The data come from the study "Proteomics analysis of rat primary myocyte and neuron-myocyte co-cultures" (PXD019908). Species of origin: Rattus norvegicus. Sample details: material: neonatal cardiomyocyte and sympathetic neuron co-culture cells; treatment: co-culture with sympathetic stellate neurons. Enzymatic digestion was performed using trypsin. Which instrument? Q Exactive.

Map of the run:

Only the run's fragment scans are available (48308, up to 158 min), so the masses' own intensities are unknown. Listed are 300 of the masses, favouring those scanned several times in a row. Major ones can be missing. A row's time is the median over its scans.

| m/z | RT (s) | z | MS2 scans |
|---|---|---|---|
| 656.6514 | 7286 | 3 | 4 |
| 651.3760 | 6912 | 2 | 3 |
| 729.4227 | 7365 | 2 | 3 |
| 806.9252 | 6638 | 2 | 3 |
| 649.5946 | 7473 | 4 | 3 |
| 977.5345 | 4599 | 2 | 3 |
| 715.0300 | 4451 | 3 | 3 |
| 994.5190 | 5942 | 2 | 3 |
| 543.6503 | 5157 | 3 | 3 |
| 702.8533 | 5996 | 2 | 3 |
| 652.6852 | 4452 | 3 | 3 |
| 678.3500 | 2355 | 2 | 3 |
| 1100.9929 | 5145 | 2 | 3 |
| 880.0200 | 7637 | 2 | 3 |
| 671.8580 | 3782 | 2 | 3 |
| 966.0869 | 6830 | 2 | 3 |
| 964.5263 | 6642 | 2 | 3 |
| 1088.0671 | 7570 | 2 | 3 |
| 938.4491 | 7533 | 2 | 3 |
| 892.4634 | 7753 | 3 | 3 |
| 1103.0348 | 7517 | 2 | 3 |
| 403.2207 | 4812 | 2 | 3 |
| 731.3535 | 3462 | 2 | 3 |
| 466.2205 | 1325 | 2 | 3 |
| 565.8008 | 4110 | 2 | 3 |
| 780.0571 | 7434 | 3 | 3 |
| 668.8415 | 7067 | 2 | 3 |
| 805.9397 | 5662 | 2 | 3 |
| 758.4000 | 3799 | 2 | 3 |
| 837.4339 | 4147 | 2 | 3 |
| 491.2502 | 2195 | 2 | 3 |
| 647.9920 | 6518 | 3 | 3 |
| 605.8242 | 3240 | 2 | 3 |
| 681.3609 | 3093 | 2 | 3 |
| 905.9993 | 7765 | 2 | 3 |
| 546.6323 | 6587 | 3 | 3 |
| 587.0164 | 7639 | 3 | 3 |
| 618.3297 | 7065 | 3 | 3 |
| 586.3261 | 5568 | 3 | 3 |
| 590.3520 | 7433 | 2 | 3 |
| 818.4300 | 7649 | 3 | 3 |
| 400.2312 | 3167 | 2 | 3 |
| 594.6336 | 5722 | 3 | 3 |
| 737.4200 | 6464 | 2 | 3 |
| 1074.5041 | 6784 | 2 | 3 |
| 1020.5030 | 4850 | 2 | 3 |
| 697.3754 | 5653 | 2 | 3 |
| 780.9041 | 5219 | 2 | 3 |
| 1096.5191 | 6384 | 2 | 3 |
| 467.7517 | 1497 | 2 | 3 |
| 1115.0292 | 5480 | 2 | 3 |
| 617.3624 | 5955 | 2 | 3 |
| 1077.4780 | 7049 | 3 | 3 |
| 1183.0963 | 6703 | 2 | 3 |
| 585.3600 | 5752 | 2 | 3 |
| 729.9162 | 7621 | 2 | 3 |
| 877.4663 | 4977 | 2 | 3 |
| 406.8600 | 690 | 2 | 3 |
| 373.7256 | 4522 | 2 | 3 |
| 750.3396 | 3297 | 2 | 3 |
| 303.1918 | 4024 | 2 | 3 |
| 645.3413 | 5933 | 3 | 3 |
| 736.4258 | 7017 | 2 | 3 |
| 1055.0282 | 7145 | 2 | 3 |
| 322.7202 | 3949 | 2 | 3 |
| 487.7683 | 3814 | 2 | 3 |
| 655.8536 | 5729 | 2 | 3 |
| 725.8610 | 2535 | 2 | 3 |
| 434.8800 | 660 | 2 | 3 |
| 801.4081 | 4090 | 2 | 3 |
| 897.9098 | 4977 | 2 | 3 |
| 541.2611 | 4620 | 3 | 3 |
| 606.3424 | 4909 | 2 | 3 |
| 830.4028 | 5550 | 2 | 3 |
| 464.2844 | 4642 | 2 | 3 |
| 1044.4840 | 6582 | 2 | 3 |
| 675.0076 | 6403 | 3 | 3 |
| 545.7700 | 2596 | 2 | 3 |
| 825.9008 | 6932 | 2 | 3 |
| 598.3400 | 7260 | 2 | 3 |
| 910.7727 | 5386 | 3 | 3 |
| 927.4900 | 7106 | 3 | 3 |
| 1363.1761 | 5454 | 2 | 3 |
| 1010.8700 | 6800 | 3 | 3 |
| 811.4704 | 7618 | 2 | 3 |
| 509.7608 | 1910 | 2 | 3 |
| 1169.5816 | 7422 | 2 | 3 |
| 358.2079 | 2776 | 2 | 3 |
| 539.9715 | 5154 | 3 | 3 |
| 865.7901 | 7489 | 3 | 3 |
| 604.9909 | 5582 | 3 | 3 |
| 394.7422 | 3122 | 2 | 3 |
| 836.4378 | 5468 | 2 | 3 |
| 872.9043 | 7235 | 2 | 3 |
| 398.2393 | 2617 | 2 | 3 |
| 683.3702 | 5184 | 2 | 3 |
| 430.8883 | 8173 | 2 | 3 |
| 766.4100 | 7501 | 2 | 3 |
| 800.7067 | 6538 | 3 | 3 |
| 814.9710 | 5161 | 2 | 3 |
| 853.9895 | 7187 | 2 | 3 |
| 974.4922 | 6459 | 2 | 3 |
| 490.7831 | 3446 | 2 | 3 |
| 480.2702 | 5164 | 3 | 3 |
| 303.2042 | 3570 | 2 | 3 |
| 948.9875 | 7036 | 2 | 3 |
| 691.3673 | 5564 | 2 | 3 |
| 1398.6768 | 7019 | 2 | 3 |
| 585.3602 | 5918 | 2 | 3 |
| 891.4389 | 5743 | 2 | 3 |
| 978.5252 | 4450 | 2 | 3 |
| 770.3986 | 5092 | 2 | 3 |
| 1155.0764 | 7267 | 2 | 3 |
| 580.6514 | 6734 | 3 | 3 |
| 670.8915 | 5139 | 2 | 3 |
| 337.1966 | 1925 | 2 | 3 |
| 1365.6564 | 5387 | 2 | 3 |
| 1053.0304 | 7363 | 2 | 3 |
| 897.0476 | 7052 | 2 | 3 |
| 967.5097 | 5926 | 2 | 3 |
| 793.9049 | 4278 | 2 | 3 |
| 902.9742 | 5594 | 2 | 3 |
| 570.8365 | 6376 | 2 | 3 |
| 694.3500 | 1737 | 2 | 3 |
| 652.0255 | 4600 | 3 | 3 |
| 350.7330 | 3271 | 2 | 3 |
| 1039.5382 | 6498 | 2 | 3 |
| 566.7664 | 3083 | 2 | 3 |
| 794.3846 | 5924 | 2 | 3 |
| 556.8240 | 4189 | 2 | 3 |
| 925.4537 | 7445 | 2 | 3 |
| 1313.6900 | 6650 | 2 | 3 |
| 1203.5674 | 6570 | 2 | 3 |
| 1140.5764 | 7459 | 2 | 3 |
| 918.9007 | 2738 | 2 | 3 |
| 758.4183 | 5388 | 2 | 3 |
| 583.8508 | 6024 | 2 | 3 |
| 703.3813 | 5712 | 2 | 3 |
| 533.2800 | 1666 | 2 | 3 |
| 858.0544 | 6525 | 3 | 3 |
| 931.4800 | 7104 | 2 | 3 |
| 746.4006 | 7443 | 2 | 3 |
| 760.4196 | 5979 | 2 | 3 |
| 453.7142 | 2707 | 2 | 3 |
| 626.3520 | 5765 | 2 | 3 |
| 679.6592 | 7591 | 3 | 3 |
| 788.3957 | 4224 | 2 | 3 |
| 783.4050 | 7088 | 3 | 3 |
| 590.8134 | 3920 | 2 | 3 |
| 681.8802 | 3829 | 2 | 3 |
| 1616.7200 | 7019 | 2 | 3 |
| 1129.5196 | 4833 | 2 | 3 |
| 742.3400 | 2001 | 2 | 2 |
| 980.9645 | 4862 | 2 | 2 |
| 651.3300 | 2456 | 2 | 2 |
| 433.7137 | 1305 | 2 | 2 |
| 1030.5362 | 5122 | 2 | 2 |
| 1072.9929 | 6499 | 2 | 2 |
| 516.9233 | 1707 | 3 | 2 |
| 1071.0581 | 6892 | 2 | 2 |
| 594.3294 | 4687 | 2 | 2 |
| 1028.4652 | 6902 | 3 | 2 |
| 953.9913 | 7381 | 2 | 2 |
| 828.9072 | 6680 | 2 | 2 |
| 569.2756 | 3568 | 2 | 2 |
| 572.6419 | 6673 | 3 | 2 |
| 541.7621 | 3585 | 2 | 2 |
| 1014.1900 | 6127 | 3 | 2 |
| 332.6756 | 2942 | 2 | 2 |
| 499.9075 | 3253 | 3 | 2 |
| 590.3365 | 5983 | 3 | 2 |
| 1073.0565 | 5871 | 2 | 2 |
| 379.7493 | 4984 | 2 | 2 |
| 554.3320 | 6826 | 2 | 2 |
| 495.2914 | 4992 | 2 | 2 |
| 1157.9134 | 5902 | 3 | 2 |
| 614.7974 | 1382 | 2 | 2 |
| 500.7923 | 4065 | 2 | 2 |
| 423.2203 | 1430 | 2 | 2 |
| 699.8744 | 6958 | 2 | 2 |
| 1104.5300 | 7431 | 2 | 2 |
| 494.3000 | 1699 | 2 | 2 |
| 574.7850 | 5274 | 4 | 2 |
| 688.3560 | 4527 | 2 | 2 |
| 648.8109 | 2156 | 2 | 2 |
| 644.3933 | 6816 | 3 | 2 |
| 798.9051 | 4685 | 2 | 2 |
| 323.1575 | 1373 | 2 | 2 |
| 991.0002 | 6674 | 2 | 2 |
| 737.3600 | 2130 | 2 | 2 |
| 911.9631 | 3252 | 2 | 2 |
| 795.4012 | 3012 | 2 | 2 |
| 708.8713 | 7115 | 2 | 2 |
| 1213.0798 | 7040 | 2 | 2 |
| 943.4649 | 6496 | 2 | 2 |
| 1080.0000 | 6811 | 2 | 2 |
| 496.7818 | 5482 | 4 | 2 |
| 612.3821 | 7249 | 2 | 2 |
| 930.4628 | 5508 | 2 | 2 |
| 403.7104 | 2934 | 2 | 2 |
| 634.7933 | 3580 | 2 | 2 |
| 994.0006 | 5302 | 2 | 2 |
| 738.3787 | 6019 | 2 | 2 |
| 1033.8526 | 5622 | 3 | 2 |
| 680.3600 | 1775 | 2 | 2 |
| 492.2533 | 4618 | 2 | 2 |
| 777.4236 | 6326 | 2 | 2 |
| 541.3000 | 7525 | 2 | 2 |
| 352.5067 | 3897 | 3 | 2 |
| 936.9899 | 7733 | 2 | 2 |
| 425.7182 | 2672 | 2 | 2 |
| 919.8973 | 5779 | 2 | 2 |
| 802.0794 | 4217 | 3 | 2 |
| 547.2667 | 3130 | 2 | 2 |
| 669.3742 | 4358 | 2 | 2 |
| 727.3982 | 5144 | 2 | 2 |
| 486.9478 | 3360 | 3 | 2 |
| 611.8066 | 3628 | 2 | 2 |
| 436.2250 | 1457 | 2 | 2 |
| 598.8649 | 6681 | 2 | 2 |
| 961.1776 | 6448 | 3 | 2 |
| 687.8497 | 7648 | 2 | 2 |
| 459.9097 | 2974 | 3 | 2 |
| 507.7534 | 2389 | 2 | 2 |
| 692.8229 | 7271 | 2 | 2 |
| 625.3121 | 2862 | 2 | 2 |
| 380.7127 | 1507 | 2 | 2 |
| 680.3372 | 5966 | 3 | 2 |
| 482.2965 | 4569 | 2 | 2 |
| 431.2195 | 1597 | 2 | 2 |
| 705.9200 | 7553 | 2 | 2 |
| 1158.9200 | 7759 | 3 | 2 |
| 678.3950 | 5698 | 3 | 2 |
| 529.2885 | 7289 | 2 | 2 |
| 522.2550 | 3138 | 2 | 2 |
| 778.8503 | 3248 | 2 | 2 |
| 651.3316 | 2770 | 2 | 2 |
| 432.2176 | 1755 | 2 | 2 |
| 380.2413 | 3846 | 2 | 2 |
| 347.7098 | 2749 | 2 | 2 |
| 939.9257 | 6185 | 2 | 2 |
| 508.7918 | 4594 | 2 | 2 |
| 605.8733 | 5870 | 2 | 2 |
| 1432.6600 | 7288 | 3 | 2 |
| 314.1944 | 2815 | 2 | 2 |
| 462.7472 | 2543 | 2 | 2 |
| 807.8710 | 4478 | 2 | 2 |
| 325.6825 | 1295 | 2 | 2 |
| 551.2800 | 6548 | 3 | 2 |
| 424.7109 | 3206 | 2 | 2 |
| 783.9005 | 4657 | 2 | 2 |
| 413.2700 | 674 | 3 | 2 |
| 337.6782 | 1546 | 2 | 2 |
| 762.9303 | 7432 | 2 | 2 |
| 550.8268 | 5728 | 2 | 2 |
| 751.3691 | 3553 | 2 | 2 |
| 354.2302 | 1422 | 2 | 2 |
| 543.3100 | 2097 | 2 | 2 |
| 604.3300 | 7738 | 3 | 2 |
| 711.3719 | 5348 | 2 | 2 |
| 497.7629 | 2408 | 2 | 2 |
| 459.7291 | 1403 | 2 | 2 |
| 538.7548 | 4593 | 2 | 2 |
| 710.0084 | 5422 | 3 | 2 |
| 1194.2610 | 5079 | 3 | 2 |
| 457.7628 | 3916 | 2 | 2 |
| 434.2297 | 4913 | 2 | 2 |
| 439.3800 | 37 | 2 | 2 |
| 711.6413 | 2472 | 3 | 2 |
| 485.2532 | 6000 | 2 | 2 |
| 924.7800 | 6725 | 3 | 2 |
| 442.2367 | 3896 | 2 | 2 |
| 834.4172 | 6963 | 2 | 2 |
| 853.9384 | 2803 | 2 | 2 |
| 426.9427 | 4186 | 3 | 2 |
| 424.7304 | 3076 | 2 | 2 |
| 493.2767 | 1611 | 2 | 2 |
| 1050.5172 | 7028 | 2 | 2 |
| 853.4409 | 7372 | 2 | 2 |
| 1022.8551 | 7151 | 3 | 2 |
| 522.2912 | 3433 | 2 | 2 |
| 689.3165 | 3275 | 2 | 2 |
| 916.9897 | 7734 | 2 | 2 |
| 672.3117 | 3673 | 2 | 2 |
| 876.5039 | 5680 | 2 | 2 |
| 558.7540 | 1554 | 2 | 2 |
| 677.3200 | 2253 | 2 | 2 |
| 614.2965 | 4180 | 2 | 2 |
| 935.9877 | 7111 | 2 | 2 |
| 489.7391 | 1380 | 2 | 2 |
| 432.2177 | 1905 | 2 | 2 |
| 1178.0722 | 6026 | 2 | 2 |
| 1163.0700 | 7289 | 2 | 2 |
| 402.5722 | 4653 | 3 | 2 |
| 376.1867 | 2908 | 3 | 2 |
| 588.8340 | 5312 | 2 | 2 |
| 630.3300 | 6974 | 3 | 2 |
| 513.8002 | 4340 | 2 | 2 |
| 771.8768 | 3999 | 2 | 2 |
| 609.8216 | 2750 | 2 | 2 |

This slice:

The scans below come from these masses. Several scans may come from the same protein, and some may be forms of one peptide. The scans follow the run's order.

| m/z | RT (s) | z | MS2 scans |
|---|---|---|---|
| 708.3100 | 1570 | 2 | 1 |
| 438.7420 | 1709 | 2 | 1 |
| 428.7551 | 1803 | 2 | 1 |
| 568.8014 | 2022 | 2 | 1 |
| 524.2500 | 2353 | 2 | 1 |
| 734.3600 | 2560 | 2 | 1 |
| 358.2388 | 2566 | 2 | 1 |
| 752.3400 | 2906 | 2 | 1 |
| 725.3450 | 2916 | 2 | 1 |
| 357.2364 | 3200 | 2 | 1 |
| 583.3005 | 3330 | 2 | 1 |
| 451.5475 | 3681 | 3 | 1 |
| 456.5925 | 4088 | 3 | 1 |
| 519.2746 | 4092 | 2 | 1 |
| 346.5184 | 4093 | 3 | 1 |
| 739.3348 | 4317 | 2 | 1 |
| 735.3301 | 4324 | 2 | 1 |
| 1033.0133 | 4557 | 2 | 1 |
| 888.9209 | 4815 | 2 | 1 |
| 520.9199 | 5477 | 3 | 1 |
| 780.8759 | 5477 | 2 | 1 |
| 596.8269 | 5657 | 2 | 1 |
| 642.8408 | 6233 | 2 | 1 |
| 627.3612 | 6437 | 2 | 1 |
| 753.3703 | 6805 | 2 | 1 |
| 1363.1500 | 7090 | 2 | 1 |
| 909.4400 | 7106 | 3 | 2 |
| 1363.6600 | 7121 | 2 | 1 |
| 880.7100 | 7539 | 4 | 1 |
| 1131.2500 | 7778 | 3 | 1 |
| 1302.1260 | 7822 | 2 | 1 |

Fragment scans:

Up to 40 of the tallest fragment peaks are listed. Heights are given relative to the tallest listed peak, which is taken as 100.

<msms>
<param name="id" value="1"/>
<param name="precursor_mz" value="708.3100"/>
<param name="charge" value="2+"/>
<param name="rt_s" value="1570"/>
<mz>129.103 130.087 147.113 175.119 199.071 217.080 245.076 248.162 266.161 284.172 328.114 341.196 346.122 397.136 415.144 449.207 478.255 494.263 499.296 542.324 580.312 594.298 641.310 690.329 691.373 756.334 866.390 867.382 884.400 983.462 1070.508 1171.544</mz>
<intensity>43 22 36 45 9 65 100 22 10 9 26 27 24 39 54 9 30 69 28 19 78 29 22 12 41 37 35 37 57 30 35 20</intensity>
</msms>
Peak identities: 147.113 -> y1 +K; 284.172 -> y2 +H; 341.196 -> y3 +G; 478.255 -> y4 +H; 641.310 -> y5 +Y; 756.334 -> y6 +D; 884.400 -> y7 +Q; 983.462 -> y8 +V; 1070.508 -> y9 +S; 1171.544 -> y10 +T; 245.076 -> b2 +DE; 346.122 -> b3 +T; 129.103 -> y1-H2O; 130.087 -> y1-NH3; 266.161 -> y2-H2O; 866.390 -> y7-H2O; 867.382 -> y7-NH3; 328.114 -> b3-H2O; 415.144 -> b4-H2O; 217.080 -> a2
Candidate sequences:
* DETSVQDYHGHK, firm
Protein: Prolyl endopeptidase (Prep, O70196)

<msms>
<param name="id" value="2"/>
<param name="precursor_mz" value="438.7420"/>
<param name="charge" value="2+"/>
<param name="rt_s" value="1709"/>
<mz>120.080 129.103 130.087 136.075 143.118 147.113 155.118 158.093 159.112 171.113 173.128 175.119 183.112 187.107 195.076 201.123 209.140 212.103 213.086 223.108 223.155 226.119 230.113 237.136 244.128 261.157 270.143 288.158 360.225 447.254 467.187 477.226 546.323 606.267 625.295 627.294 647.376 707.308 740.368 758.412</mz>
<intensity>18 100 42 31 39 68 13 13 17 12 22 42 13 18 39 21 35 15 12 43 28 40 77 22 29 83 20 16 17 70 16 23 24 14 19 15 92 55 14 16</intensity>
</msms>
Peak identities: 147.113 -> y1 +K; 261.157 -> y2 +N; 360.225 -> y3 +V; 447.254 -> y4 +S; 546.323 -> y5 +V; 647.376 -> y6 +T; 230.113 -> b2 +TQ; 129.103 -> y1-H2O; 130.087 -> y1-NH3; 244.128 -> y2-NH3; 758.412 -> y7-NH3; 212.103 -> b2-H2O; 213.086 -> b2-NH3; 159.112 -> int. VS-CO; 173.128 -> int. TV-CO; 183.112 -> int. TV-H2O; 187.107 -> int. VS; 201.123 -> int. TV; 288.158 -> int. TVS
Candidate sequences:
* TQTVSVNK, firm
Protein: Huntingtin interacting protein 1 (Hip1, A0A8I6GA90)

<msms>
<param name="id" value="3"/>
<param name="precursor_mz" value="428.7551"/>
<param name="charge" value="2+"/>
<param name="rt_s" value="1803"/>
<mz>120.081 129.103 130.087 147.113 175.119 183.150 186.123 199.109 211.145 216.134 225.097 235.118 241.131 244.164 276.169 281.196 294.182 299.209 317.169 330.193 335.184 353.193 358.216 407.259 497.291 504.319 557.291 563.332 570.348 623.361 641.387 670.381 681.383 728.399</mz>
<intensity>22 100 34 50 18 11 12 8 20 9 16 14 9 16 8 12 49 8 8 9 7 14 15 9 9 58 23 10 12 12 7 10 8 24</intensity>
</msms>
Peak identities: 147.113 -> y1 +K; 294.182 -> y2 +F; 504.319 -> y4 +PL; 216.134 -> b2 +KS; 353.193 -> b3 +H; 563.332 -> b5 +PL; 129.103 -> y1-H2O; 130.087 -> y1-NH3; 276.169 -> y2-H2O; 199.109 -> b2-NH3; 335.184 -> b3-H2O; 183.150 -> int. PL-CO; 211.145 -> int. PL; 225.097 -> int. SH; 235.118 -> int. HP; 358.216 -> int. PLF; 120.081 -> imm. F
Candidate sequences:
* KSHPLFK, firm
Protein: Cytochrome b (Mt-cyb, P00159)

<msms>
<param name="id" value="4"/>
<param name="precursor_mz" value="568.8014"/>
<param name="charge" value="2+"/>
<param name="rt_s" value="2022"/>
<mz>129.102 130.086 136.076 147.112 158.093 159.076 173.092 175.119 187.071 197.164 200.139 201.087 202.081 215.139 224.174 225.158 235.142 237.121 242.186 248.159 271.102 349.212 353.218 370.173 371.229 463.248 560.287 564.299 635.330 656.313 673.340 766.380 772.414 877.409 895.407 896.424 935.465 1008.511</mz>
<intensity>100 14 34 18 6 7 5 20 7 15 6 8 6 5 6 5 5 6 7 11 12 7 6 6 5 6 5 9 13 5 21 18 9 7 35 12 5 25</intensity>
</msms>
Peak identities: 147.112 -> y1 +K; 248.159 -> y2 +T; 349.212 -> y3 +T; 463.248 -> y4 +N; 564.299 -> y5 +T; 635.330 -> y6 +A; 766.380 -> y7 +M; 895.407 -> y8 +E; 1008.511 -> y9 +L; 242.186 -> b2 +KL; 371.229 -> b3 +E; 129.102 -> y1-H2O; 130.086 -> y1-NH3; 877.409 -> y8-H2O; 224.174 -> b2-H2O; 225.158 -> b2-NH3; 353.218 -> b3-H2O; 560.287 -> prec-NH3++
Candidate sequences:
* KLEMATNTTK, firm
Protein: Switching B-cell complex subunit SWAP70 (Swap70, D3ZRE7)

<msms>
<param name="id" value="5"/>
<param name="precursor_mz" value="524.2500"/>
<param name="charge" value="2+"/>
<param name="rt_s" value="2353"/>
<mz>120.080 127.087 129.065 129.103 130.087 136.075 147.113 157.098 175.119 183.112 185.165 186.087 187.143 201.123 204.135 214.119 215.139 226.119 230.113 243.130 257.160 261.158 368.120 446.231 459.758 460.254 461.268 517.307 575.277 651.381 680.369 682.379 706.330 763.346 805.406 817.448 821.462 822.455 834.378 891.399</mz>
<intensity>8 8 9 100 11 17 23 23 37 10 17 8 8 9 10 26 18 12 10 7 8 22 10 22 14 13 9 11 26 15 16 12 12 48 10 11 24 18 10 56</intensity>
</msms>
Peak identities: 175.119 -> y1 +R; 446.231 -> y4 +AAE; 575.277 -> y5 +E; 706.330 -> y6 +M; 763.346 -> y7 +G; 834.378 -> y8 +A; 891.399 -> y9 +G; 157.098 -> b2 +GV; 214.119 -> b3 +G; 129.103 -> a2; 129.065 -> int. GA; 186.087 -> int. GAG
Candidate sequences:
* GVGAGMEAAER, good
Protein: Huntingtin interacting protein 1 (Hip1, A0A8I6GA90)

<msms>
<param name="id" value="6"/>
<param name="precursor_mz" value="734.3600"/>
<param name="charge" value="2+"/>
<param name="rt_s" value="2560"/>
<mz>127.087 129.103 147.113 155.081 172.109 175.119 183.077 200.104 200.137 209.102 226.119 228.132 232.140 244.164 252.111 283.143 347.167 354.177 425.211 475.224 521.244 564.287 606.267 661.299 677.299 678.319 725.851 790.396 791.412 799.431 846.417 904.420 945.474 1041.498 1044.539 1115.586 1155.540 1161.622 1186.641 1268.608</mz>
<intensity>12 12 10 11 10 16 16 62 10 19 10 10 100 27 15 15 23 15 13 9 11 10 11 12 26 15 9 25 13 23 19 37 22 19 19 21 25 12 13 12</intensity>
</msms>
Peak identities: 175.119 -> y1 +R; 232.140 -> y2 +G; 347.167 -> y3 +N[Deamidated]; 475.224 -> y4 +Q; 606.267 -> y5 +M; 677.299 -> y6 +A; 790.396 -> y7 +L; 904.420 -> y8 +N; 1041.498 -> y9 +H; 521.244 -> y9++; 1155.540 -> y10 +N; 1268.608 -> y11 +I; 200.104 -> b2 +AQ; 564.287 -> b5 +INH; 678.319 -> b6 +N; 791.412 -> b7 +L; 183.077 -> b2-NH3; 661.299 -> b6-NH3; 172.109 -> a2; 725.851 -> prec-NH3++; 200.137 -> int. IN-CO; 228.132 -> int. IN; 252.111 -> int. NH
Candidate sequences:
* AQINHNLAMQN[Deamidated]GR, firm
Protein: Myozenin 2 (Predicted), isoform CRA_a (Myoz2, A6HVI2)

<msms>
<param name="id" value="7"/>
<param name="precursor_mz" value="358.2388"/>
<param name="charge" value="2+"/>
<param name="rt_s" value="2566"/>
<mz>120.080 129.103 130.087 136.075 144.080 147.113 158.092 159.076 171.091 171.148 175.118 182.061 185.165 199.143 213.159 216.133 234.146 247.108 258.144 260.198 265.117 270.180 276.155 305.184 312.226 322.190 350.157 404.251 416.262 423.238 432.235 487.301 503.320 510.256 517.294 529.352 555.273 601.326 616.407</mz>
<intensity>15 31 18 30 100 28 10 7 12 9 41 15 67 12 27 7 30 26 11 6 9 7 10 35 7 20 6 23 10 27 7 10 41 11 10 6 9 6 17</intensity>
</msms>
Peak identities: 147.113 -> y1 +K; 234.146 -> y2 +S; 305.184 -> y3 +A; 404.251 -> y4 +V; 503.320 -> y5 +V; 616.407 -> y6 +L; 213.159 -> b2 +VL; 312.226 -> b3 +V; 129.103 -> y1-H2O; 130.087 -> y1-NH3; 216.133 -> y2-H2O; 185.165 -> a2; 258.144 -> int. VAS; 270.180 -> int. VVA
Candidate sequences:
* VLVVASK, firm
Protein: Huntingtin interacting protein 1 (Hip1, A0A8I6GA90)

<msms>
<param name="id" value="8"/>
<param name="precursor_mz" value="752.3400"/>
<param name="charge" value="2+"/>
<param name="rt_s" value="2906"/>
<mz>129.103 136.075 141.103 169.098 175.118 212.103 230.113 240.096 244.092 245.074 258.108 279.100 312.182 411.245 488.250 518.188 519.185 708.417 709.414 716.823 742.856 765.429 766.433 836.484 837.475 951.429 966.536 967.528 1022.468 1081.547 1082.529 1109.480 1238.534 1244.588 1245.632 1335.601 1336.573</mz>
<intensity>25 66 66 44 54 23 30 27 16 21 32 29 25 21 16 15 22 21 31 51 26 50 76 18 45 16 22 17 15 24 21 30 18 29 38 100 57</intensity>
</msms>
Peak identities: 175.118 -> y1 +R; 951.429 -> y8; 1022.468 -> y9 +A; 1109.480 -> y10 +S; 1238.534 -> y11 +E; 1335.601 -> y12 +P; 716.823 -> y13++ +P; 169.098 -> b2 +AP; 141.103 -> a2
Candidate sequences:
* APPESADSLTEAC[Carbamidomethyl]R, firm
Protein: Huntingtin interacting protein 1 (Hip1, A0A8I6GA90)

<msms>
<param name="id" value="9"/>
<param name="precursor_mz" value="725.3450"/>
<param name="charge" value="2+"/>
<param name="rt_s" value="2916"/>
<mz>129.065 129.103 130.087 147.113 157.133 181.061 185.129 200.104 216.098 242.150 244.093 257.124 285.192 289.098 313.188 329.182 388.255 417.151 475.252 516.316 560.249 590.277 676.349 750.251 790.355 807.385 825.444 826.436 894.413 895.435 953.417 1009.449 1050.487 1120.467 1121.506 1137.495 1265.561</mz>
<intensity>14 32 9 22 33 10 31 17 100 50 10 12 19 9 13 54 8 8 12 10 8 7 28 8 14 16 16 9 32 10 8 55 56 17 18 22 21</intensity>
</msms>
Peak identities: 147.113 -> y1 +K; 388.255 -> y3 +QI; 516.316 -> y4 +Q; 676.349 -> y5 +C[Carbamidomethyl]; 807.385 -> y6 +M; 894.413 -> y7 +S; 1009.449 -> y8 +D; 1137.495 -> y9 +Q; 1265.561 -> y11 +GA; 185.129 -> b2 +LA; 242.150 -> b3 +G; 313.188 -> b4 +A; 129.103 -> y1-H2O; 130.087 -> y1-NH3; 790.355 -> y6-NH3; 1120.467 -> y9-NH3; 560.249 -> y9-H2O++; 157.133 -> a2; 285.192 -> a4; 129.065 -> int. AG; 200.104 -> int. AQ; 216.098 -> int. QD-CO; 244.093 -> int. QD; 257.124 -> int. QQ; 289.098 -> int. C[Carbamidomethyl]Q
Candidate sequences:
* LAGAQDSMC[Carbamidomethyl]QQIK, firm
Protein: Huntingtin interacting protein 1 (Hip1, A0A8I6GA90)

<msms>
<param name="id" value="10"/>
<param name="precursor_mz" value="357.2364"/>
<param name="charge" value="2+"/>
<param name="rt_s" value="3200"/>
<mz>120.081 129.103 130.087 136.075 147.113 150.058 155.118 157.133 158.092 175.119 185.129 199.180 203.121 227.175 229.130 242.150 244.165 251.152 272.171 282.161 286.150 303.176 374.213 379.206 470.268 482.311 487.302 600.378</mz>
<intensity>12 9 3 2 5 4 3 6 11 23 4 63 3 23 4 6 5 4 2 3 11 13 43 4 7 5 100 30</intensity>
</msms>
Peak identities: 175.119 -> y1 +R; 303.176 -> y3 +GA; 374.213 -> y4 +A; 487.302 -> y5 +L; 600.378 -> y6 +L; 227.175 -> b2 +IL; 158.092 -> y1-NH3; 229.130 -> y2-NH3; 286.150 -> y3-NH3; 470.268 -> y5-NH3; 199.180 -> a2; 157.133 -> int. LA-CO; 185.129 -> int. LA; 242.150 -> int. LAG
Candidate sequences:
* ILLAGAR, good
Protein: Huntingtin interacting protein 1 (Hip1, A0A8I6GA90)

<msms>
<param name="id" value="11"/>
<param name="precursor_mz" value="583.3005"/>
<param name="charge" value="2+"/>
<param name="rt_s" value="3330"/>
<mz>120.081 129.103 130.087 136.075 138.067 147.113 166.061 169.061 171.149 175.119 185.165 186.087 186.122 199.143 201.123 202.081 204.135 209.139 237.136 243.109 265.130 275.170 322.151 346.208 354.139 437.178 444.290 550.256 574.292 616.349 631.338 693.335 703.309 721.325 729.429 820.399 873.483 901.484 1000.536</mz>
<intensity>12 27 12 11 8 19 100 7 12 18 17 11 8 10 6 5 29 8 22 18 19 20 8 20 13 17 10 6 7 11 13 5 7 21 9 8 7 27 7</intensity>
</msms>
Peak identities: 147.113 -> y1 +K; 204.135 -> y2 +G; 275.170 -> y3 +A; 346.208 -> y4 +A; 616.349 -> y7 +GNV; 729.429 -> y8 +L; 901.484 -> y10 +GD; 1000.536 -> y11 +V; 166.061 -> b1 +[Formyl]-H; 265.130 -> b2 +V; 322.151 -> b3 +G; 437.178 -> b4 +D; 550.256 -> b5 +L; 721.325 -> b7 +GN; 820.399 -> b8 +V; 129.103 -> y1-H2O; 130.087 -> y1-NH3; 186.122 -> y2-H2O; 703.309 -> b7-H2O; 138.067 -> a1; 237.136 -> a2; 693.335 -> a7; 574.292 -> prec-H2O++
Candidate sequences:
* [Formyl]-HVGDLGNVAAGK, good
Protein: Superoxide dismutase [Cu-Zn] (Sod1, P07632)

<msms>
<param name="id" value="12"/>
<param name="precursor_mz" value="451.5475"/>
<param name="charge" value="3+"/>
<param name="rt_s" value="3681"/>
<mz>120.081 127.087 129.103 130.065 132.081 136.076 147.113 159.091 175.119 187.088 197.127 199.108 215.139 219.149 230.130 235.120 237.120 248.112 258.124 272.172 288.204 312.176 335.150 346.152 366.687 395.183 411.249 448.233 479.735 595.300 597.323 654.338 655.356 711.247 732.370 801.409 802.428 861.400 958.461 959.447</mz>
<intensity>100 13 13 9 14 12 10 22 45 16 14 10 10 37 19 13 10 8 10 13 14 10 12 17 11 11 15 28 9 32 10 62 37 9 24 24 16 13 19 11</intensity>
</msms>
Peak identities: 175.119 -> y1 +R; 335.150 -> y2 +C[Carbamidomethyl]; 448.233 -> y3 +L; 595.300 -> y4 +F; 732.370 -> y5 +H; 366.687 -> y5++; 861.400 -> y6 +E; 958.461 -> y7 +P; 479.735 -> y7++; 258.124 -> b2 +AW; 395.183 -> b3 +H; 230.130 -> a2; 235.120 -> int. HP; 120.081 -> imm. F; 159.091 -> imm. W
Candidate sequences:
* AWHPEHFLC[Carbamidomethyl]R, firm
Protein: Transforming growth factor beta-1-induced transcript 1 protein (Tgfb1i1, Q99PD6)

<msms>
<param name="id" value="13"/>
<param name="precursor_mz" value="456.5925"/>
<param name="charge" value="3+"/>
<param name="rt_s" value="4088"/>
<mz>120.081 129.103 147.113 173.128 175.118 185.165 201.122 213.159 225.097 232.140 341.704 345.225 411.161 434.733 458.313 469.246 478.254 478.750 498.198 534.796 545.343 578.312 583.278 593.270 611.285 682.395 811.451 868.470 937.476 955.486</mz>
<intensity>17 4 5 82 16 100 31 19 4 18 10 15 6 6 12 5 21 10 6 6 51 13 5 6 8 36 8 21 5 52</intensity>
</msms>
Peak identities: 175.118 -> y1 +R; 232.140 -> y2 +G; 345.225 -> y3 +I; 458.313 -> y4 +I; 545.343 -> y5 +S; 682.395 -> y6 +H; 341.704 -> y6++; 811.451 -> y7 +E; 868.470 -> y8 +G; 434.733 -> y8++; 955.486 -> y9 +S; 478.254 -> y9++; 534.796 -> y10++ +L; 578.312 -> y11++ +S; 213.159 -> b2 +VI; 937.476 -> y9-H2O; 469.246 -> y9-H2O++; 185.165 -> a2; 173.128 -> int. IS-CO; 201.122 -> int. IS; 225.097 -> int. HS; 411.161 -> int. SGEH
Candidate sequences:
* VISLSGEHSIIGR, firm
Protein: Superoxide dismutase [Cu-Zn] (Sod1, P07632)

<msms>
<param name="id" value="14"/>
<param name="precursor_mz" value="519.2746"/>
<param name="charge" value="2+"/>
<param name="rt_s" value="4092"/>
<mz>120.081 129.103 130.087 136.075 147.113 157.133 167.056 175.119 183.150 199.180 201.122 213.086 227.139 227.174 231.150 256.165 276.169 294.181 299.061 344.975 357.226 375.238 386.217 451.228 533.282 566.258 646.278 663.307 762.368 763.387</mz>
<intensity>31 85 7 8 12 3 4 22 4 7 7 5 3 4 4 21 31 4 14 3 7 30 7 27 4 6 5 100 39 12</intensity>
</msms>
Peak identities: 175.119 -> y1 +R; 451.228 -> y3 +FE; 566.258 -> y4 +D; 663.307 -> y5 +P; 762.368 -> y6 +V; 276.169 -> b2 +FK; 375.238 -> b3 +V; 646.278 -> y5-NH3; 357.226 -> b3-H2O; 213.086 -> int. PD; 120.081 -> imm. F
Candidate sequences:
* FKVPDFER, firm
Protein: Myozenin 2 (Predicted), isoform CRA_a (Myoz2, A6HVI2)

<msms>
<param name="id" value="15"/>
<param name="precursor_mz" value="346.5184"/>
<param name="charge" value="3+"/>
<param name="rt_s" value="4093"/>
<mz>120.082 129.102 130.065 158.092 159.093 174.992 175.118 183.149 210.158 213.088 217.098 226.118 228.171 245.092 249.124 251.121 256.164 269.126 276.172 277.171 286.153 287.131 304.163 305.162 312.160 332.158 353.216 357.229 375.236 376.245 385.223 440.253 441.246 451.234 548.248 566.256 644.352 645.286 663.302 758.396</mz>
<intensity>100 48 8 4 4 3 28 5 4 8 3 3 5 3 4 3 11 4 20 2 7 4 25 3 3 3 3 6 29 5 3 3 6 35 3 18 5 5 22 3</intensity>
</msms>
Same neutral mass as scan 14, at another charge and at about the same time. The peaks in common include scan 14's b2, b3, y1, y3, y4 and y5.
Peak identities: 175.118 -> y1 +R; 304.163 -> y2 +E; 451.234 -> y3 +F; 226.118 -> y3++; 566.256 -> y4 +D; 663.302 -> y5 +P; 332.158 -> y5++; 276.172 -> b2 +FK; 375.236 -> b3 +V; 158.092 -> y1-NH3; 286.153 -> y2-H2O; 287.131 -> y2-NH3; 548.248 -> y4-H2O; 357.229 -> b3-H2O; 213.088 -> int. PD; 228.171 -> int. KV; 120.082 -> imm. F
Candidate sequences:
* FKVPDFER, firm
Protein: Myozenin 2 (Predicted), isoform CRA_a (Myoz2, A6HVI2)

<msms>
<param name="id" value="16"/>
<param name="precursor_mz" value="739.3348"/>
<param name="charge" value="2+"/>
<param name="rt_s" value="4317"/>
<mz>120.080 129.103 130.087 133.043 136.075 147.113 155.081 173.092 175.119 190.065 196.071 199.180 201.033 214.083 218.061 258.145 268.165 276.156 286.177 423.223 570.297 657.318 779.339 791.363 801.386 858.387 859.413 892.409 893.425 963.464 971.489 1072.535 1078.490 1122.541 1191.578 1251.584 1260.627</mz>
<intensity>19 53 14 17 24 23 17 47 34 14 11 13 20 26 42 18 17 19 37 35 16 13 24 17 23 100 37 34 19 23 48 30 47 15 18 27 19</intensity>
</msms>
Peak identities: 147.113 -> y1 +K; 276.156 -> y2 +E; 423.223 -> y3 +F; 570.297 -> y4 +F; 657.318 -> y5 +S; 801.386 -> y7 +GS; 858.387 -> y8 +G; 971.489 -> y9 +L; 1072.535 -> y10 +T; 1260.627 -> y12 +ST; 218.061 -> b2 +GC[Carbamidomethyl]; 129.103 -> y1-H2O; 130.087 -> y1-NH3; 258.145 -> y2-H2O; 190.065 -> a2; 120.080 -> imm. F; 133.043 -> imm. C(cam)
Candidate sequences:
* GC[Carbamidomethyl]STTLGGSSFFEK, firm
Protein: Transforming growth factor beta-1-induced transcript 1 protein (Tgfb1i1, Q99PD6)

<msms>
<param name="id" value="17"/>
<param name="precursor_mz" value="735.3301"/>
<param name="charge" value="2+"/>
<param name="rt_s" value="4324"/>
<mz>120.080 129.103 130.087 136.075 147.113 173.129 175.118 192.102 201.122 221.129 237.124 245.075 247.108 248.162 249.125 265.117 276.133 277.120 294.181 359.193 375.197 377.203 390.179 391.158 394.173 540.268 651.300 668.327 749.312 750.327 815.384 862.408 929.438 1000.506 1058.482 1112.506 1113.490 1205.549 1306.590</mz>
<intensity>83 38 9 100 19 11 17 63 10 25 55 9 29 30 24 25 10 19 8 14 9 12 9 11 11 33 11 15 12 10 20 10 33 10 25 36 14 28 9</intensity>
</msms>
Peak identities: 147.113 -> y1 +K; 248.162 -> y2 +T; 377.203 -> y3 +E; 540.268 -> y4 +Y; 668.327 -> y5 +Q; 929.438 -> y7 +NF; 1058.482 -> y8 +E; 1205.549 -> y9 +F; 1306.590 -> y10 +T; 265.117 -> b2 +YT; 129.103 -> y1-H2O; 130.087 -> y1-NH3; 359.193 -> y3-H2O; 651.300 -> y5-NH3; 247.108 -> b2-H2O; 394.173 -> b3-H2O; 237.124 -> a2; 221.129 -> int. TF-CO; 249.125 -> int. TF; 276.133 -> int. FQ; 277.120 -> int. FE; 390.179 -> int. NFQ; 120.080 -> imm. F; 136.075 -> imm. Y
Candidate sequences:
* YTFENFQYETK, firm
Protein: Myozenin 2 (Predicted), isoform CRA_a (Myoz2, A6HVI2)

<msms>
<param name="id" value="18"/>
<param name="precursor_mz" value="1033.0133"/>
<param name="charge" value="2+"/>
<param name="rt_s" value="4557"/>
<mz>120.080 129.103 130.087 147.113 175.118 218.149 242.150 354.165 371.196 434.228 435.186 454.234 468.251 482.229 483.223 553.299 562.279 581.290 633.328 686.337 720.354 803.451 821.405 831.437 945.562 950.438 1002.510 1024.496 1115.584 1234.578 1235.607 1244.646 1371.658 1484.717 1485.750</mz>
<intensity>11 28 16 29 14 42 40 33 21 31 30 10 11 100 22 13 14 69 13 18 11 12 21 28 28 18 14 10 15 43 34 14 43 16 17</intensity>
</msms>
Peak identities: 147.113 -> y1 +K; 218.149 -> y2 +A; 434.228 -> y4 +SE; 562.279 -> y5 +Q; 633.328 -> y6 +A; 720.354 -> y7 +S; 821.405 -> y8 +T; 950.438 -> y9 +E; 1234.578 -> y12 +GNL; 1371.658 -> y13 +H; 686.337 -> y13++; 1484.717 -> y14 +L; 354.165 -> b3 +[Gln->pyro-Glu]-QEL; 482.229 -> b4 +Q; 581.290 -> b5 +V; 831.437 -> b7 +LH; 1002.510 -> b9 +GN; 1115.584 -> b10 +L; 1244.646 -> b11 +E; 129.103 -> y1-H2O; 130.087 -> y1-NH3; 1485.750 -> b14-H2O; 454.234 -> a4; 553.299 -> a5; 1024.496 -> prec-NH3++; 242.150 -> int. LQ; 371.196 -> int. ELQ
Candidate sequences:
* [Gln->pyro-Glu]-QELQVLHGNLETSAQSEAK, firm
Protein: Huntingtin interacting protein 1 (Hip1, A0A8I6GA90)

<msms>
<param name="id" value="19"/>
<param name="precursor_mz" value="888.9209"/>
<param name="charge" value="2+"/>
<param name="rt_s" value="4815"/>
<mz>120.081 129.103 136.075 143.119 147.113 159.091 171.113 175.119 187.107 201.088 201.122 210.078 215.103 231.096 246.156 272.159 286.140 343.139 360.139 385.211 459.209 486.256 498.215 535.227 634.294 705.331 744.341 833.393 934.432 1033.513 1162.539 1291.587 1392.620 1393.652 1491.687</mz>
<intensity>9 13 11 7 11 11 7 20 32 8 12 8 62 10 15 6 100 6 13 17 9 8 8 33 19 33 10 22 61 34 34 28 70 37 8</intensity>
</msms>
Peak identities: 175.119 -> y1 +R; 246.156 -> y2 +A; 535.227 -> y4 +C[Carbamidomethyl]E; 634.294 -> y5 +V; 705.331 -> y6 +A; 833.393 -> y7 +Q; 934.432 -> y8 +T; 1033.513 -> y9 +V; 1162.539 -> y10 +E; 1291.587 -> y11 +E; 1392.620 -> y12 +T; 1491.687 -> y13 +V; 215.103 -> b2 +DV; 286.140 -> b3 +A; 385.211 -> b4 +V; 486.256 -> b5 +T; 744.341 -> b7 +EE; 459.209 -> y8-NH3++; 187.107 -> a2; 143.119 -> int. VA-CO; 171.113 -> int. VA; 201.088 -> int. EA; 201.122 -> int. VT; 231.096 -> int. TE; 272.159 -> int. AVT; 360.139 -> int. TEE
Candidate sequences:
* DVAVTEEVTQAVC[Carbamidomethyl]EAR, firm
Protein: Filamin binding LIM protein 1 (Fblim1, A0ABK0LP70)

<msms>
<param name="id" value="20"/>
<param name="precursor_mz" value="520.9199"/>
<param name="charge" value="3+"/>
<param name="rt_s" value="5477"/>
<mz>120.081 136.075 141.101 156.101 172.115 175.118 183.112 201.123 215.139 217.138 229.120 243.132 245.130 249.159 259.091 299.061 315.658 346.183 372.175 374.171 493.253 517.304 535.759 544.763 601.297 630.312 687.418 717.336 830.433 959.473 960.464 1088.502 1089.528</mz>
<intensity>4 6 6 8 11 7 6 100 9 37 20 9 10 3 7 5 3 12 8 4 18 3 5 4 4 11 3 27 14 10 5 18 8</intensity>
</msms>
Peak identities: 175.118 -> y1 +R; 346.183 -> y3 +GN; 493.253 -> y4 +F; 630.312 -> y5 +H; 315.658 -> y5++; 717.336 -> y6 +S; 830.433 -> y7 +L; 959.473 -> y8 +E; 1088.502 -> y9 +E; 544.763 -> y9++; 601.297 -> y10++ +I; 229.120 -> b2 +DI; 535.759 -> y9-H2O++; 201.123 -> a2; 215.139 -> int. IE-CO; 217.138 -> int. IM-CO; 243.132 -> int. IE; 245.130 -> int. IM; 259.091 -> int. EE; 372.175 -> int. IEE; 374.171 -> int. MIE; 120.081 -> imm. F
Candidate sequences:
* DIMIEELSHFGNR, firm
Protein: Myozenin 2 (Predicted), isoform CRA_a (Myoz2, A6HVI2)

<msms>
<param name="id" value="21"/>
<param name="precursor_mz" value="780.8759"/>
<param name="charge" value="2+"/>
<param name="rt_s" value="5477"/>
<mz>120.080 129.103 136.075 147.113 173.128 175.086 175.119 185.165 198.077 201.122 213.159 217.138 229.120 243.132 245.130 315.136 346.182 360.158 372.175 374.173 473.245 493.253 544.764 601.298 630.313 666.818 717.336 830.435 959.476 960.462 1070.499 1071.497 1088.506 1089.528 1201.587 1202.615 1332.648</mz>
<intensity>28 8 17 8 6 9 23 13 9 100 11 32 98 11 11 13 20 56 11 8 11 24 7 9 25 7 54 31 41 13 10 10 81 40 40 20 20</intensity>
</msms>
Same neutral mass as scan 20, at another charge and at about the same time. Recurring here: that scan's y4, y5, y6, y7, y8, y9, y9++ and y10++.
Peak identities: 175.119 -> y1 +R; 346.182 -> y3 +GN; 493.253 -> y4 +F; 630.313 -> y5 +H; 717.336 -> y6 +S; 830.435 -> y7 +L; 959.476 -> y8 +E; 1088.506 -> y9 +E; 544.764 -> y9++; 1201.587 -> y10 +I; 601.298 -> y10++; 1332.648 -> y11 +M; 666.818 -> y11++; 229.120 -> b2 +DI; 360.158 -> b3 +M; 473.245 -> b4 +I; 1070.499 -> y9-H2O; 1071.497 -> y9-NH3; 201.122 -> a2; 217.138 -> int. IM-CO; 243.132 -> int. IE; 245.130 -> int. IM; 372.175 -> int. IEE; 374.173 -> int. MIE; 120.080 -> imm. F
Candidate sequences:
* DIMIEELSHFGNR, firm
Protein: Myozenin 2 (Predicted), isoform CRA_a (Myoz2, A6HVI2)

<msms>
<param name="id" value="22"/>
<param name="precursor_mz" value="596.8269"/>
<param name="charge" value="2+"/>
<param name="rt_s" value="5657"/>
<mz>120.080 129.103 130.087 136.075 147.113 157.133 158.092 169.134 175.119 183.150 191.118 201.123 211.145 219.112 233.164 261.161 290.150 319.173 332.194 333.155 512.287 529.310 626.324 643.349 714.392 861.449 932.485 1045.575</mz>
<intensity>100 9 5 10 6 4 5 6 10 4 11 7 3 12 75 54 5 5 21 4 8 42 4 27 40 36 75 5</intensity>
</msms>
Peak identities: 175.119 -> y1 +R; 319.173 -> y3 +SG; 529.310 -> y5 +PL; 643.349 -> y6 +N; 714.392 -> y7 +A; 861.449 -> y8 +F; 932.485 -> y9 +A; 1045.575 -> y10 +L; 261.161 -> b2 +FL; 332.194 -> b3 +A; 158.092 -> y1-NH3; 512.287 -> y5-NH3; 626.324 -> y6-NH3; 233.164 -> a2; 183.150 -> int. PL-CO; 191.118 -> int. AF-CO; 201.123 -> int. LS; 211.145 -> int. PL; 219.112 -> int. AF; 290.150 -> int. AFA; 333.155 -> int. FAN; 120.080 -> imm. F
Candidate sequences:
* FLAFANPLSGR, firm
Protein: Myozenin 2 (Predicted), isoform CRA_a (Myoz2, A6HVI2)

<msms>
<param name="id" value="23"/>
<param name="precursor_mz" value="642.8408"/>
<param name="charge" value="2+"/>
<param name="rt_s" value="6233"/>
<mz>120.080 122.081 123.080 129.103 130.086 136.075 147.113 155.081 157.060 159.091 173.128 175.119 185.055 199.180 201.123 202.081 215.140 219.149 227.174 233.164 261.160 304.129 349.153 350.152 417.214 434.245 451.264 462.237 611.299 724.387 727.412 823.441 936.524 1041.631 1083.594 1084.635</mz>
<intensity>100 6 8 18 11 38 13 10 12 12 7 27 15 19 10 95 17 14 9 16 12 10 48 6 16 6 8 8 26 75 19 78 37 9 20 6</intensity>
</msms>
Peak identities: 175.119 -> y1 +R; 451.264 -> y3 +YL; 611.299 -> y4 +C[Carbamidomethyl]; 724.387 -> y5 +L; 823.441 -> y6 +V; 936.524 -> y7 +L; 1083.594 -> y8 +F; 202.081 -> b2 +SN; 349.153 -> b3 +F; 462.237 -> b4 +L; 434.245 -> y3-NH3; 185.055 -> b2-NH3; 233.164 -> int. FL-CO; 261.160 -> int. FL; 120.080 -> imm. F; 136.075 -> imm. Y
Candidate sequences:
* SNFLVLC[Carbamidomethyl]YLR, firm
Protein: Prolyl endopeptidase (Prep, O70196)

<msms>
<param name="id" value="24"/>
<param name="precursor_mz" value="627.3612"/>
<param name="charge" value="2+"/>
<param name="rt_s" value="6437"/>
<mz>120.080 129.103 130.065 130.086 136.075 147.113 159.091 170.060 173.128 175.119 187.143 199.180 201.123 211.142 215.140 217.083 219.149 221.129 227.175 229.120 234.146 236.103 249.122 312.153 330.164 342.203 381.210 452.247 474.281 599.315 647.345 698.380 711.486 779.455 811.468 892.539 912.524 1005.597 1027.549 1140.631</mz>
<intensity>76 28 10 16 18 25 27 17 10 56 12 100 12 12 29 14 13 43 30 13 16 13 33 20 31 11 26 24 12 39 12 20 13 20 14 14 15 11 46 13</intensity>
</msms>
Peak identities: 147.113 -> y1 +K; 234.146 -> y2 +S; 381.210 -> y3 +F; 452.247 -> y4 +A; 599.315 -> y5 +F; 698.380 -> y6 +V; 811.468 -> y7 +L; 912.524 -> y8 +T; 1027.549 -> y9 +D; 1140.631 -> y10 +L; 227.175 -> b2 +IL; 342.203 -> b3 +D; 129.103 -> y1-H2O; 130.086 -> y1-NH3; 199.180 -> a2; 187.143 -> int. TL-CO; 201.123 -> int. LD-CO; 215.140 -> int. TL; 217.083 -> int. DT; 229.120 -> int. LD; 312.153 -> int. LDT-H2O; 330.164 -> int. LDT; 120.080 -> imm. F
Candidate sequences:
* ILDTLVFAFSK, firm
Protein: Transportin 1 (Tnpo1, A0A8I6AK79)

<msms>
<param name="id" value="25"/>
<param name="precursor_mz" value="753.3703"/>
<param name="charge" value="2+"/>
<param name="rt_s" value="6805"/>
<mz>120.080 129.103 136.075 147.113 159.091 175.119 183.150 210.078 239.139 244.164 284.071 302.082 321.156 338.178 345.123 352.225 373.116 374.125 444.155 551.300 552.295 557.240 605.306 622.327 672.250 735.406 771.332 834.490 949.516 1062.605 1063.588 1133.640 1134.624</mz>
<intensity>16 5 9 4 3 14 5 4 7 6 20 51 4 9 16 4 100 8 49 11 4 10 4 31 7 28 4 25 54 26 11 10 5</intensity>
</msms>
Peak identities: 175.119 -> y1 +R; 338.178 -> y2 +Y; 551.300 -> y4 +NV; 622.327 -> y5 +A; 735.406 -> y6 +L; 834.490 -> y7 +V; 949.516 -> y8 +D; 1062.605 -> y9 +L; 1133.640 -> y10 +A; 302.082 -> b3 +C[Pyro-carbamidomethyl]SA; 373.116 -> b4 +A; 444.155 -> b5 +A; 557.240 -> b6 +L; 771.332 -> b8 +DV; 321.156 -> y2-NH3; 605.306 -> y5-NH3; 284.071 -> b3-H2O; 345.123 -> a4; 136.075 -> imm. Y
Candidate sequences:
* C[Pyro-carbamidomethyl]SAAALDVLANVYR, fair
Protein: Transportin 1 (Tnpo1, A0A8I6AK79), if the peptide is right

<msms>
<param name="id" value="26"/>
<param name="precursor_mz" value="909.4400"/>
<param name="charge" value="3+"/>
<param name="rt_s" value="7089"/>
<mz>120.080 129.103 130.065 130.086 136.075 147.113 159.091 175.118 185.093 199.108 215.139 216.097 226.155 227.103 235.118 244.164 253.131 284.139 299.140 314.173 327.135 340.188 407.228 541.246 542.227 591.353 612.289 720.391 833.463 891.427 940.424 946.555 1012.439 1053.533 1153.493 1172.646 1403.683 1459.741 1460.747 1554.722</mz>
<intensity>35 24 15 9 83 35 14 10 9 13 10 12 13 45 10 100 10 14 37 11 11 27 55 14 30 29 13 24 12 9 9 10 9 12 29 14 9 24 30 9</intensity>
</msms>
Peak identities: 147.113 -> y1 +K; 244.164 -> y2 +P; 407.228 -> y3 +Y; 591.353 -> y5 +AL; 720.391 -> y6 +E; 833.463 -> y7 +L; 946.555 -> y8 +L; 1172.646 -> y10 +PE; 1459.741 -> y13 +GDD; 327.135 -> b2 +YY; 542.227 -> b4 +QS; 1153.493 -> b9; 129.103 -> y1-H2O; 130.086 -> y1-NH3; 226.155 -> y2-H2O; 299.140 -> a2; 185.093 -> int. SP; 199.108 -> int. PE-CO; 216.097 -> int. QS; 227.103 -> int. PE; 284.139 -> int. PW; 314.173 -> int. LEA; 340.188 -> int. PEL; 136.075 -> imm. Y; 159.091 -> imm. W; 1460.747 -> y13 isotope
Candidate sequences:
* YYQSPWEQAIGDDPELLEALYPK via the M+1 peak, firm
Protein: Myozenin 2 (Predicted), isoform CRA_a (Myoz2, A6HVI2)

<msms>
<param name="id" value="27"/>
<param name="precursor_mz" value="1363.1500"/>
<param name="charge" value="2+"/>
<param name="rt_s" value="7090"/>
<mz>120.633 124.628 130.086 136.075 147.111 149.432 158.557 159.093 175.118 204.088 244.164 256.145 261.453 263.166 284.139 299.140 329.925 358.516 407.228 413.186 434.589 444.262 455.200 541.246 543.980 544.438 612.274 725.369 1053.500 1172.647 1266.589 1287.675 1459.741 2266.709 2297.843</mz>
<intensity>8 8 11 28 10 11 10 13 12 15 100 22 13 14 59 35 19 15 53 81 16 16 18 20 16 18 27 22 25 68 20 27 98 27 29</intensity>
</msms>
Peak identities: 147.111 -> y1 +K; 244.164 -> y2 +P; 407.228 -> y3 +Y; 1172.647 -> y10; 1287.675 -> y11 +D; 1459.741 -> y13 +GD; 455.200 -> b3 +YYQ; 1266.589 -> b10; 130.086 -> y1-NH3; 299.140 -> a2; 256.145 -> int. PW-CO; 284.139 -> int. PW; 612.274 -> int. PWEQA; 136.075 -> imm. Y; 159.093 -> imm. W
Candidate sequences:
* YYQSPWEQAIGDDPELLEALYPK, good
Protein: Myozenin 2 (Predicted), isoform CRA_a (Myoz2, A6HVI2)

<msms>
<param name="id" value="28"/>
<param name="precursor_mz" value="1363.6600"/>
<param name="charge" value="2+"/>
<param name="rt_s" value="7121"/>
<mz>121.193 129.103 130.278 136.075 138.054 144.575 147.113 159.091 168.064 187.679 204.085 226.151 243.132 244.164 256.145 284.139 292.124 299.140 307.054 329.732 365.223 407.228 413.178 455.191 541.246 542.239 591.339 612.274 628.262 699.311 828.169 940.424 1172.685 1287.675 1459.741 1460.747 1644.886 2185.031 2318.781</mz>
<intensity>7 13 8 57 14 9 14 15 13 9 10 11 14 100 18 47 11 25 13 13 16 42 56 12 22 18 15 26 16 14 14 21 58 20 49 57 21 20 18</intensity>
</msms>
Peak identities: 147.113 -> y1 +K; 244.164 -> y2 +P; 407.228 -> y3 +Y; 591.339 -> y5 +AL; 1287.675 -> y11; 1459.741 -> y13 +GD; 455.191 -> b3 +YYQ; 129.103 -> y1-H2O; 299.140 -> a2; 413.178 -> int. PWE; 612.274 -> int. PWEQA; 136.075 -> imm. Y; 159.091 -> imm. W; 1460.747 -> y13 isotope
Candidate sequences:
* YYQSPWEQAIGDDPELLEALYPK via the M+1 peak, good
Protein: Myozenin 2 (Predicted), isoform CRA_a (Myoz2, A6HVI2)

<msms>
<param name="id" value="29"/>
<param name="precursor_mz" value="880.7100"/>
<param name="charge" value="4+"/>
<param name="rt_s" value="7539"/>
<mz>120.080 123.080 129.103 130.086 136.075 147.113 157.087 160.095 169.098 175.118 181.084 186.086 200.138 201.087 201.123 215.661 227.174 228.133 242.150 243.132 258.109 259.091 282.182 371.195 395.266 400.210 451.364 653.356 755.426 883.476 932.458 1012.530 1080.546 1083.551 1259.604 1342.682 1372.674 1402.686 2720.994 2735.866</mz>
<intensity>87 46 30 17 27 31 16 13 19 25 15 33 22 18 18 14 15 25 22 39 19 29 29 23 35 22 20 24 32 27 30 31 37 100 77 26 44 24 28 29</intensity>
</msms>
Peak identities: 147.113 -> y1 +K; 1259.604 -> y12; 1372.674 -> y13 +I; 200.138 -> b2 +KA; 755.426 -> b7; 883.476 -> b8 +Q; 1012.530 -> b9 +E; 1083.551 -> b10 +A; 129.103 -> y1-H2O; 130.086 -> y1-NH3; 242.150 -> int. ALG; 282.182 -> int. PAL; 395.266 -> int. PALL
Candidate sequences:
* KAAELEIQEALGQLEEPALLISC[Carbamidomethyl]AGATDHLLSK via the M+1 peak, tentative
* KAAELEIQEALGQ[Deamidated]LEEPALLISC[Carbamidomethyl]AGATDHLLSK, speculative
Either deamidation, or the instrument picked a heavier isotope.
Protein: Huntingtin interacting protein 1 (Hip1, A0A8I6GA90)

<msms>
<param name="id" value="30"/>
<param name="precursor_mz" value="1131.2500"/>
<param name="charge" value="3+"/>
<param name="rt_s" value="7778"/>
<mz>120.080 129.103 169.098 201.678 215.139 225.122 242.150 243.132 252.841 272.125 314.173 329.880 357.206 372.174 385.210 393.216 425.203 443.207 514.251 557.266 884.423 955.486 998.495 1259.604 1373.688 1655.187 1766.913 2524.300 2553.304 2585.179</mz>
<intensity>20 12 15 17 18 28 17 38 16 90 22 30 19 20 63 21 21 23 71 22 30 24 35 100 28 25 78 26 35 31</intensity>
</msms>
Peak identities: 1259.604 -> y12; 1766.913 -> y17; 272.125 -> b3 +AAE; 385.210 -> b4 +L; 514.251 -> b5 +E; 884.423 -> b8 +IQE; 955.486 -> b9 +A; 129.103 -> y1-H2O; 1373.688 -> y26-H2O++; 169.098 -> int. PA; 215.139 -> int. EL-CO; 225.122 -> int. EL-H2O; 242.150 -> int. IQ; 243.132 -> int. EL; 314.173 -> int. AEL; 372.174 -> int. ELE
Candidate sequences:
* AAELEIQEALGQLEEPALLISC[Carbamidomethyl]AGATDHLLSK via the M+1 peak, tentative
Protein: Huntingtin interacting protein 1 (Hip1, A0A8I6GA90), if the peptide is right

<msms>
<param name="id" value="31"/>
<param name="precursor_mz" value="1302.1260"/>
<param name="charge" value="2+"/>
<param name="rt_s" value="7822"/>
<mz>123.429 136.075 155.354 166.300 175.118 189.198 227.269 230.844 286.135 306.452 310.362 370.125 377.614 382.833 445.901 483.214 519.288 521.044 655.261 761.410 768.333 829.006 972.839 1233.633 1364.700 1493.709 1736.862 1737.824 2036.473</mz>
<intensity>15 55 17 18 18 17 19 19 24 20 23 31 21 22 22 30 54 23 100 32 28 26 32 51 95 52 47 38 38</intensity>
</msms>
Peak identities: 175.118 -> y1 +R; 519.288 -> y5; 761.410 -> y7 +IE; 1233.633 -> y13; 1364.700 -> y14 +M; 1493.709 -> y15 +E; 1736.862 -> y17 +DK; 370.125 -> b3 +[Gln->pyro-Glu]-QEE; 483.214 -> b4 +L; 655.261 -> b6 +GD; 768.333 -> b7 +L
Candidate sequences:
* [Gln->pyro-Glu]-QEELGDLVDKEMAATSAAIEAATTR, good
Protein: Huntingtin interacting protein 1 (Hip1, A0A8I6GA90)

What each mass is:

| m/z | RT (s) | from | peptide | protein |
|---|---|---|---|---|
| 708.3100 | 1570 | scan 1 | DETSVQDYHGHK | Prep |
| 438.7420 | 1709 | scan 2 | TQTVSVNK | Hip1 |
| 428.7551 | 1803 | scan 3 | KSHPLFK | Mt-cyb |
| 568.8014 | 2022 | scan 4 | KLEMATNTTK | Swap70 |
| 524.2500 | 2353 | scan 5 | GVGAGMEAAER | Hip1 |
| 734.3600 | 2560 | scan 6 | AQINHNLAMQN[Deamidated]GR | Myoz2 |
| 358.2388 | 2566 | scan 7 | VLVVASK | Hip1 |
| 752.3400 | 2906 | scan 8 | APPESADSLTEAC[Carbamidomethyl]R | Hip1 |
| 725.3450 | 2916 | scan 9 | LAGAQDSMC[Carbamidomethyl]QQIK | Hip1 |
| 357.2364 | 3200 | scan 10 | ILLAGAR | Hip1 |
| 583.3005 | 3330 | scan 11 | [Formyl]-HVGDLGNVAAGK | Sod1 |
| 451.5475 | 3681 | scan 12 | AWHPEHFLC[Carbamidomethyl]R | Tgfb1i1 |
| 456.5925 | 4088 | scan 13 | VISLSGEHSIIGR | Sod1 |
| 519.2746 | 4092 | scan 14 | FKVPDFER | Myoz2 |
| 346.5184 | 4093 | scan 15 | FKVPDFER | Myoz2 |
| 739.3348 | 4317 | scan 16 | GC[Carbamidomethyl]STTLGGSSFFEK | Tgfb1i1 |
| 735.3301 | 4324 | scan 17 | YTFENFQYETK | Myoz2 |
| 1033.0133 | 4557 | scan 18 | [Gln->pyro-Glu]-QELQVLHGNLETSAQSEAK | Hip1 |
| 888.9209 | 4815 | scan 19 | DVAVTEEVTQAVC[Carbamidomethyl]EAR | Fblim1 |
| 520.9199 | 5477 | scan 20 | DIMIEELSHFGNR | Myoz2 |
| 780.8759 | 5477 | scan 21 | DIMIEELSHFGNR | Myoz2 |
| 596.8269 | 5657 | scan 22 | FLAFANPLSGR | Myoz2 |
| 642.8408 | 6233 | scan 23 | SNFLVLC[Carbamidomethyl]YLR | Prep |
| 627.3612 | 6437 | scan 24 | ILDTLVFAFSK | Tnpo1 |
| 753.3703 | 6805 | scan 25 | C[Pyro-carbamidomethyl]SAAALDVLANVYR (uncertain) | Tnpo1, if the peptide is right |
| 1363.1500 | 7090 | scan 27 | YYQSPWEQAIGDDPELLEALYPK | Myoz2 |
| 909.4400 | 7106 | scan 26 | YYQSPWEQAIGDDPELLEALYPK via the M+1 peak | Myoz2 |
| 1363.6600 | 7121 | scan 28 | YYQSPWEQAIGDDPELLEALYPK via the M+1 peak | Myoz2 |
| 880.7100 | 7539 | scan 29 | KAAELEIQEALGQLEEPALLISC[Carbamidomethyl]AGATDHLLSK via the M+1 peak (uncertain) | Hip1 |
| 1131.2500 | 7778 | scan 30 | AAELEIQEALGQLEEPALLISC[Carbamidomethyl]AGATDHLLSK via the M+1 peak (uncertain) | Hip1, if the peptide is right |
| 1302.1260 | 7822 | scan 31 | [Gln->pyro-Glu]-QEELGDLVDKEMAATSAAIEAATTR | Hip1 |

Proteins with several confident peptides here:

- Scans 1 and 23: 2 peptides of Prolyl endopeptidase (Prep, O70196). These scans cover residues 12-23 and 346-355 of its 710 residues.
- Scans 2, 5, 7, 8, 9, 10, 18, 29 and 31: 9 peptides of Huntingtin interacting protein 1 (Hip1, A0A8I6GA90). These scans cover residues 23-33, 39-46, 547-565, 605-617, 622-661, 714-727, 777-801 and 837-843 of its 1038 residues. Scan 30 may belong here too.
- Scans 6, 14, 15, 17, 20, 21, 22, 26, 27 and 28: 6 peptides of Myozenin 2 (Predicted), isoform CRA_a (Myoz2, A6HVI2). These scans cover residues 41-53, 68-91, 147-169, 204-211 and 219-229 of its 264 residues.
- Scans 11 and 13: 2 peptides of Superoxide dismutase [Cu-Zn] (Sod1, P07632). These scans cover residues 81-92 and 104-116 of its 154 residues.
- Scans 12 and 16: 2 peptides of Transforming growth factor beta-1-induced transcript 1 protein (Tgfb1i1, Q99PD6). These scans cover residues 246-269 of its 461 residues.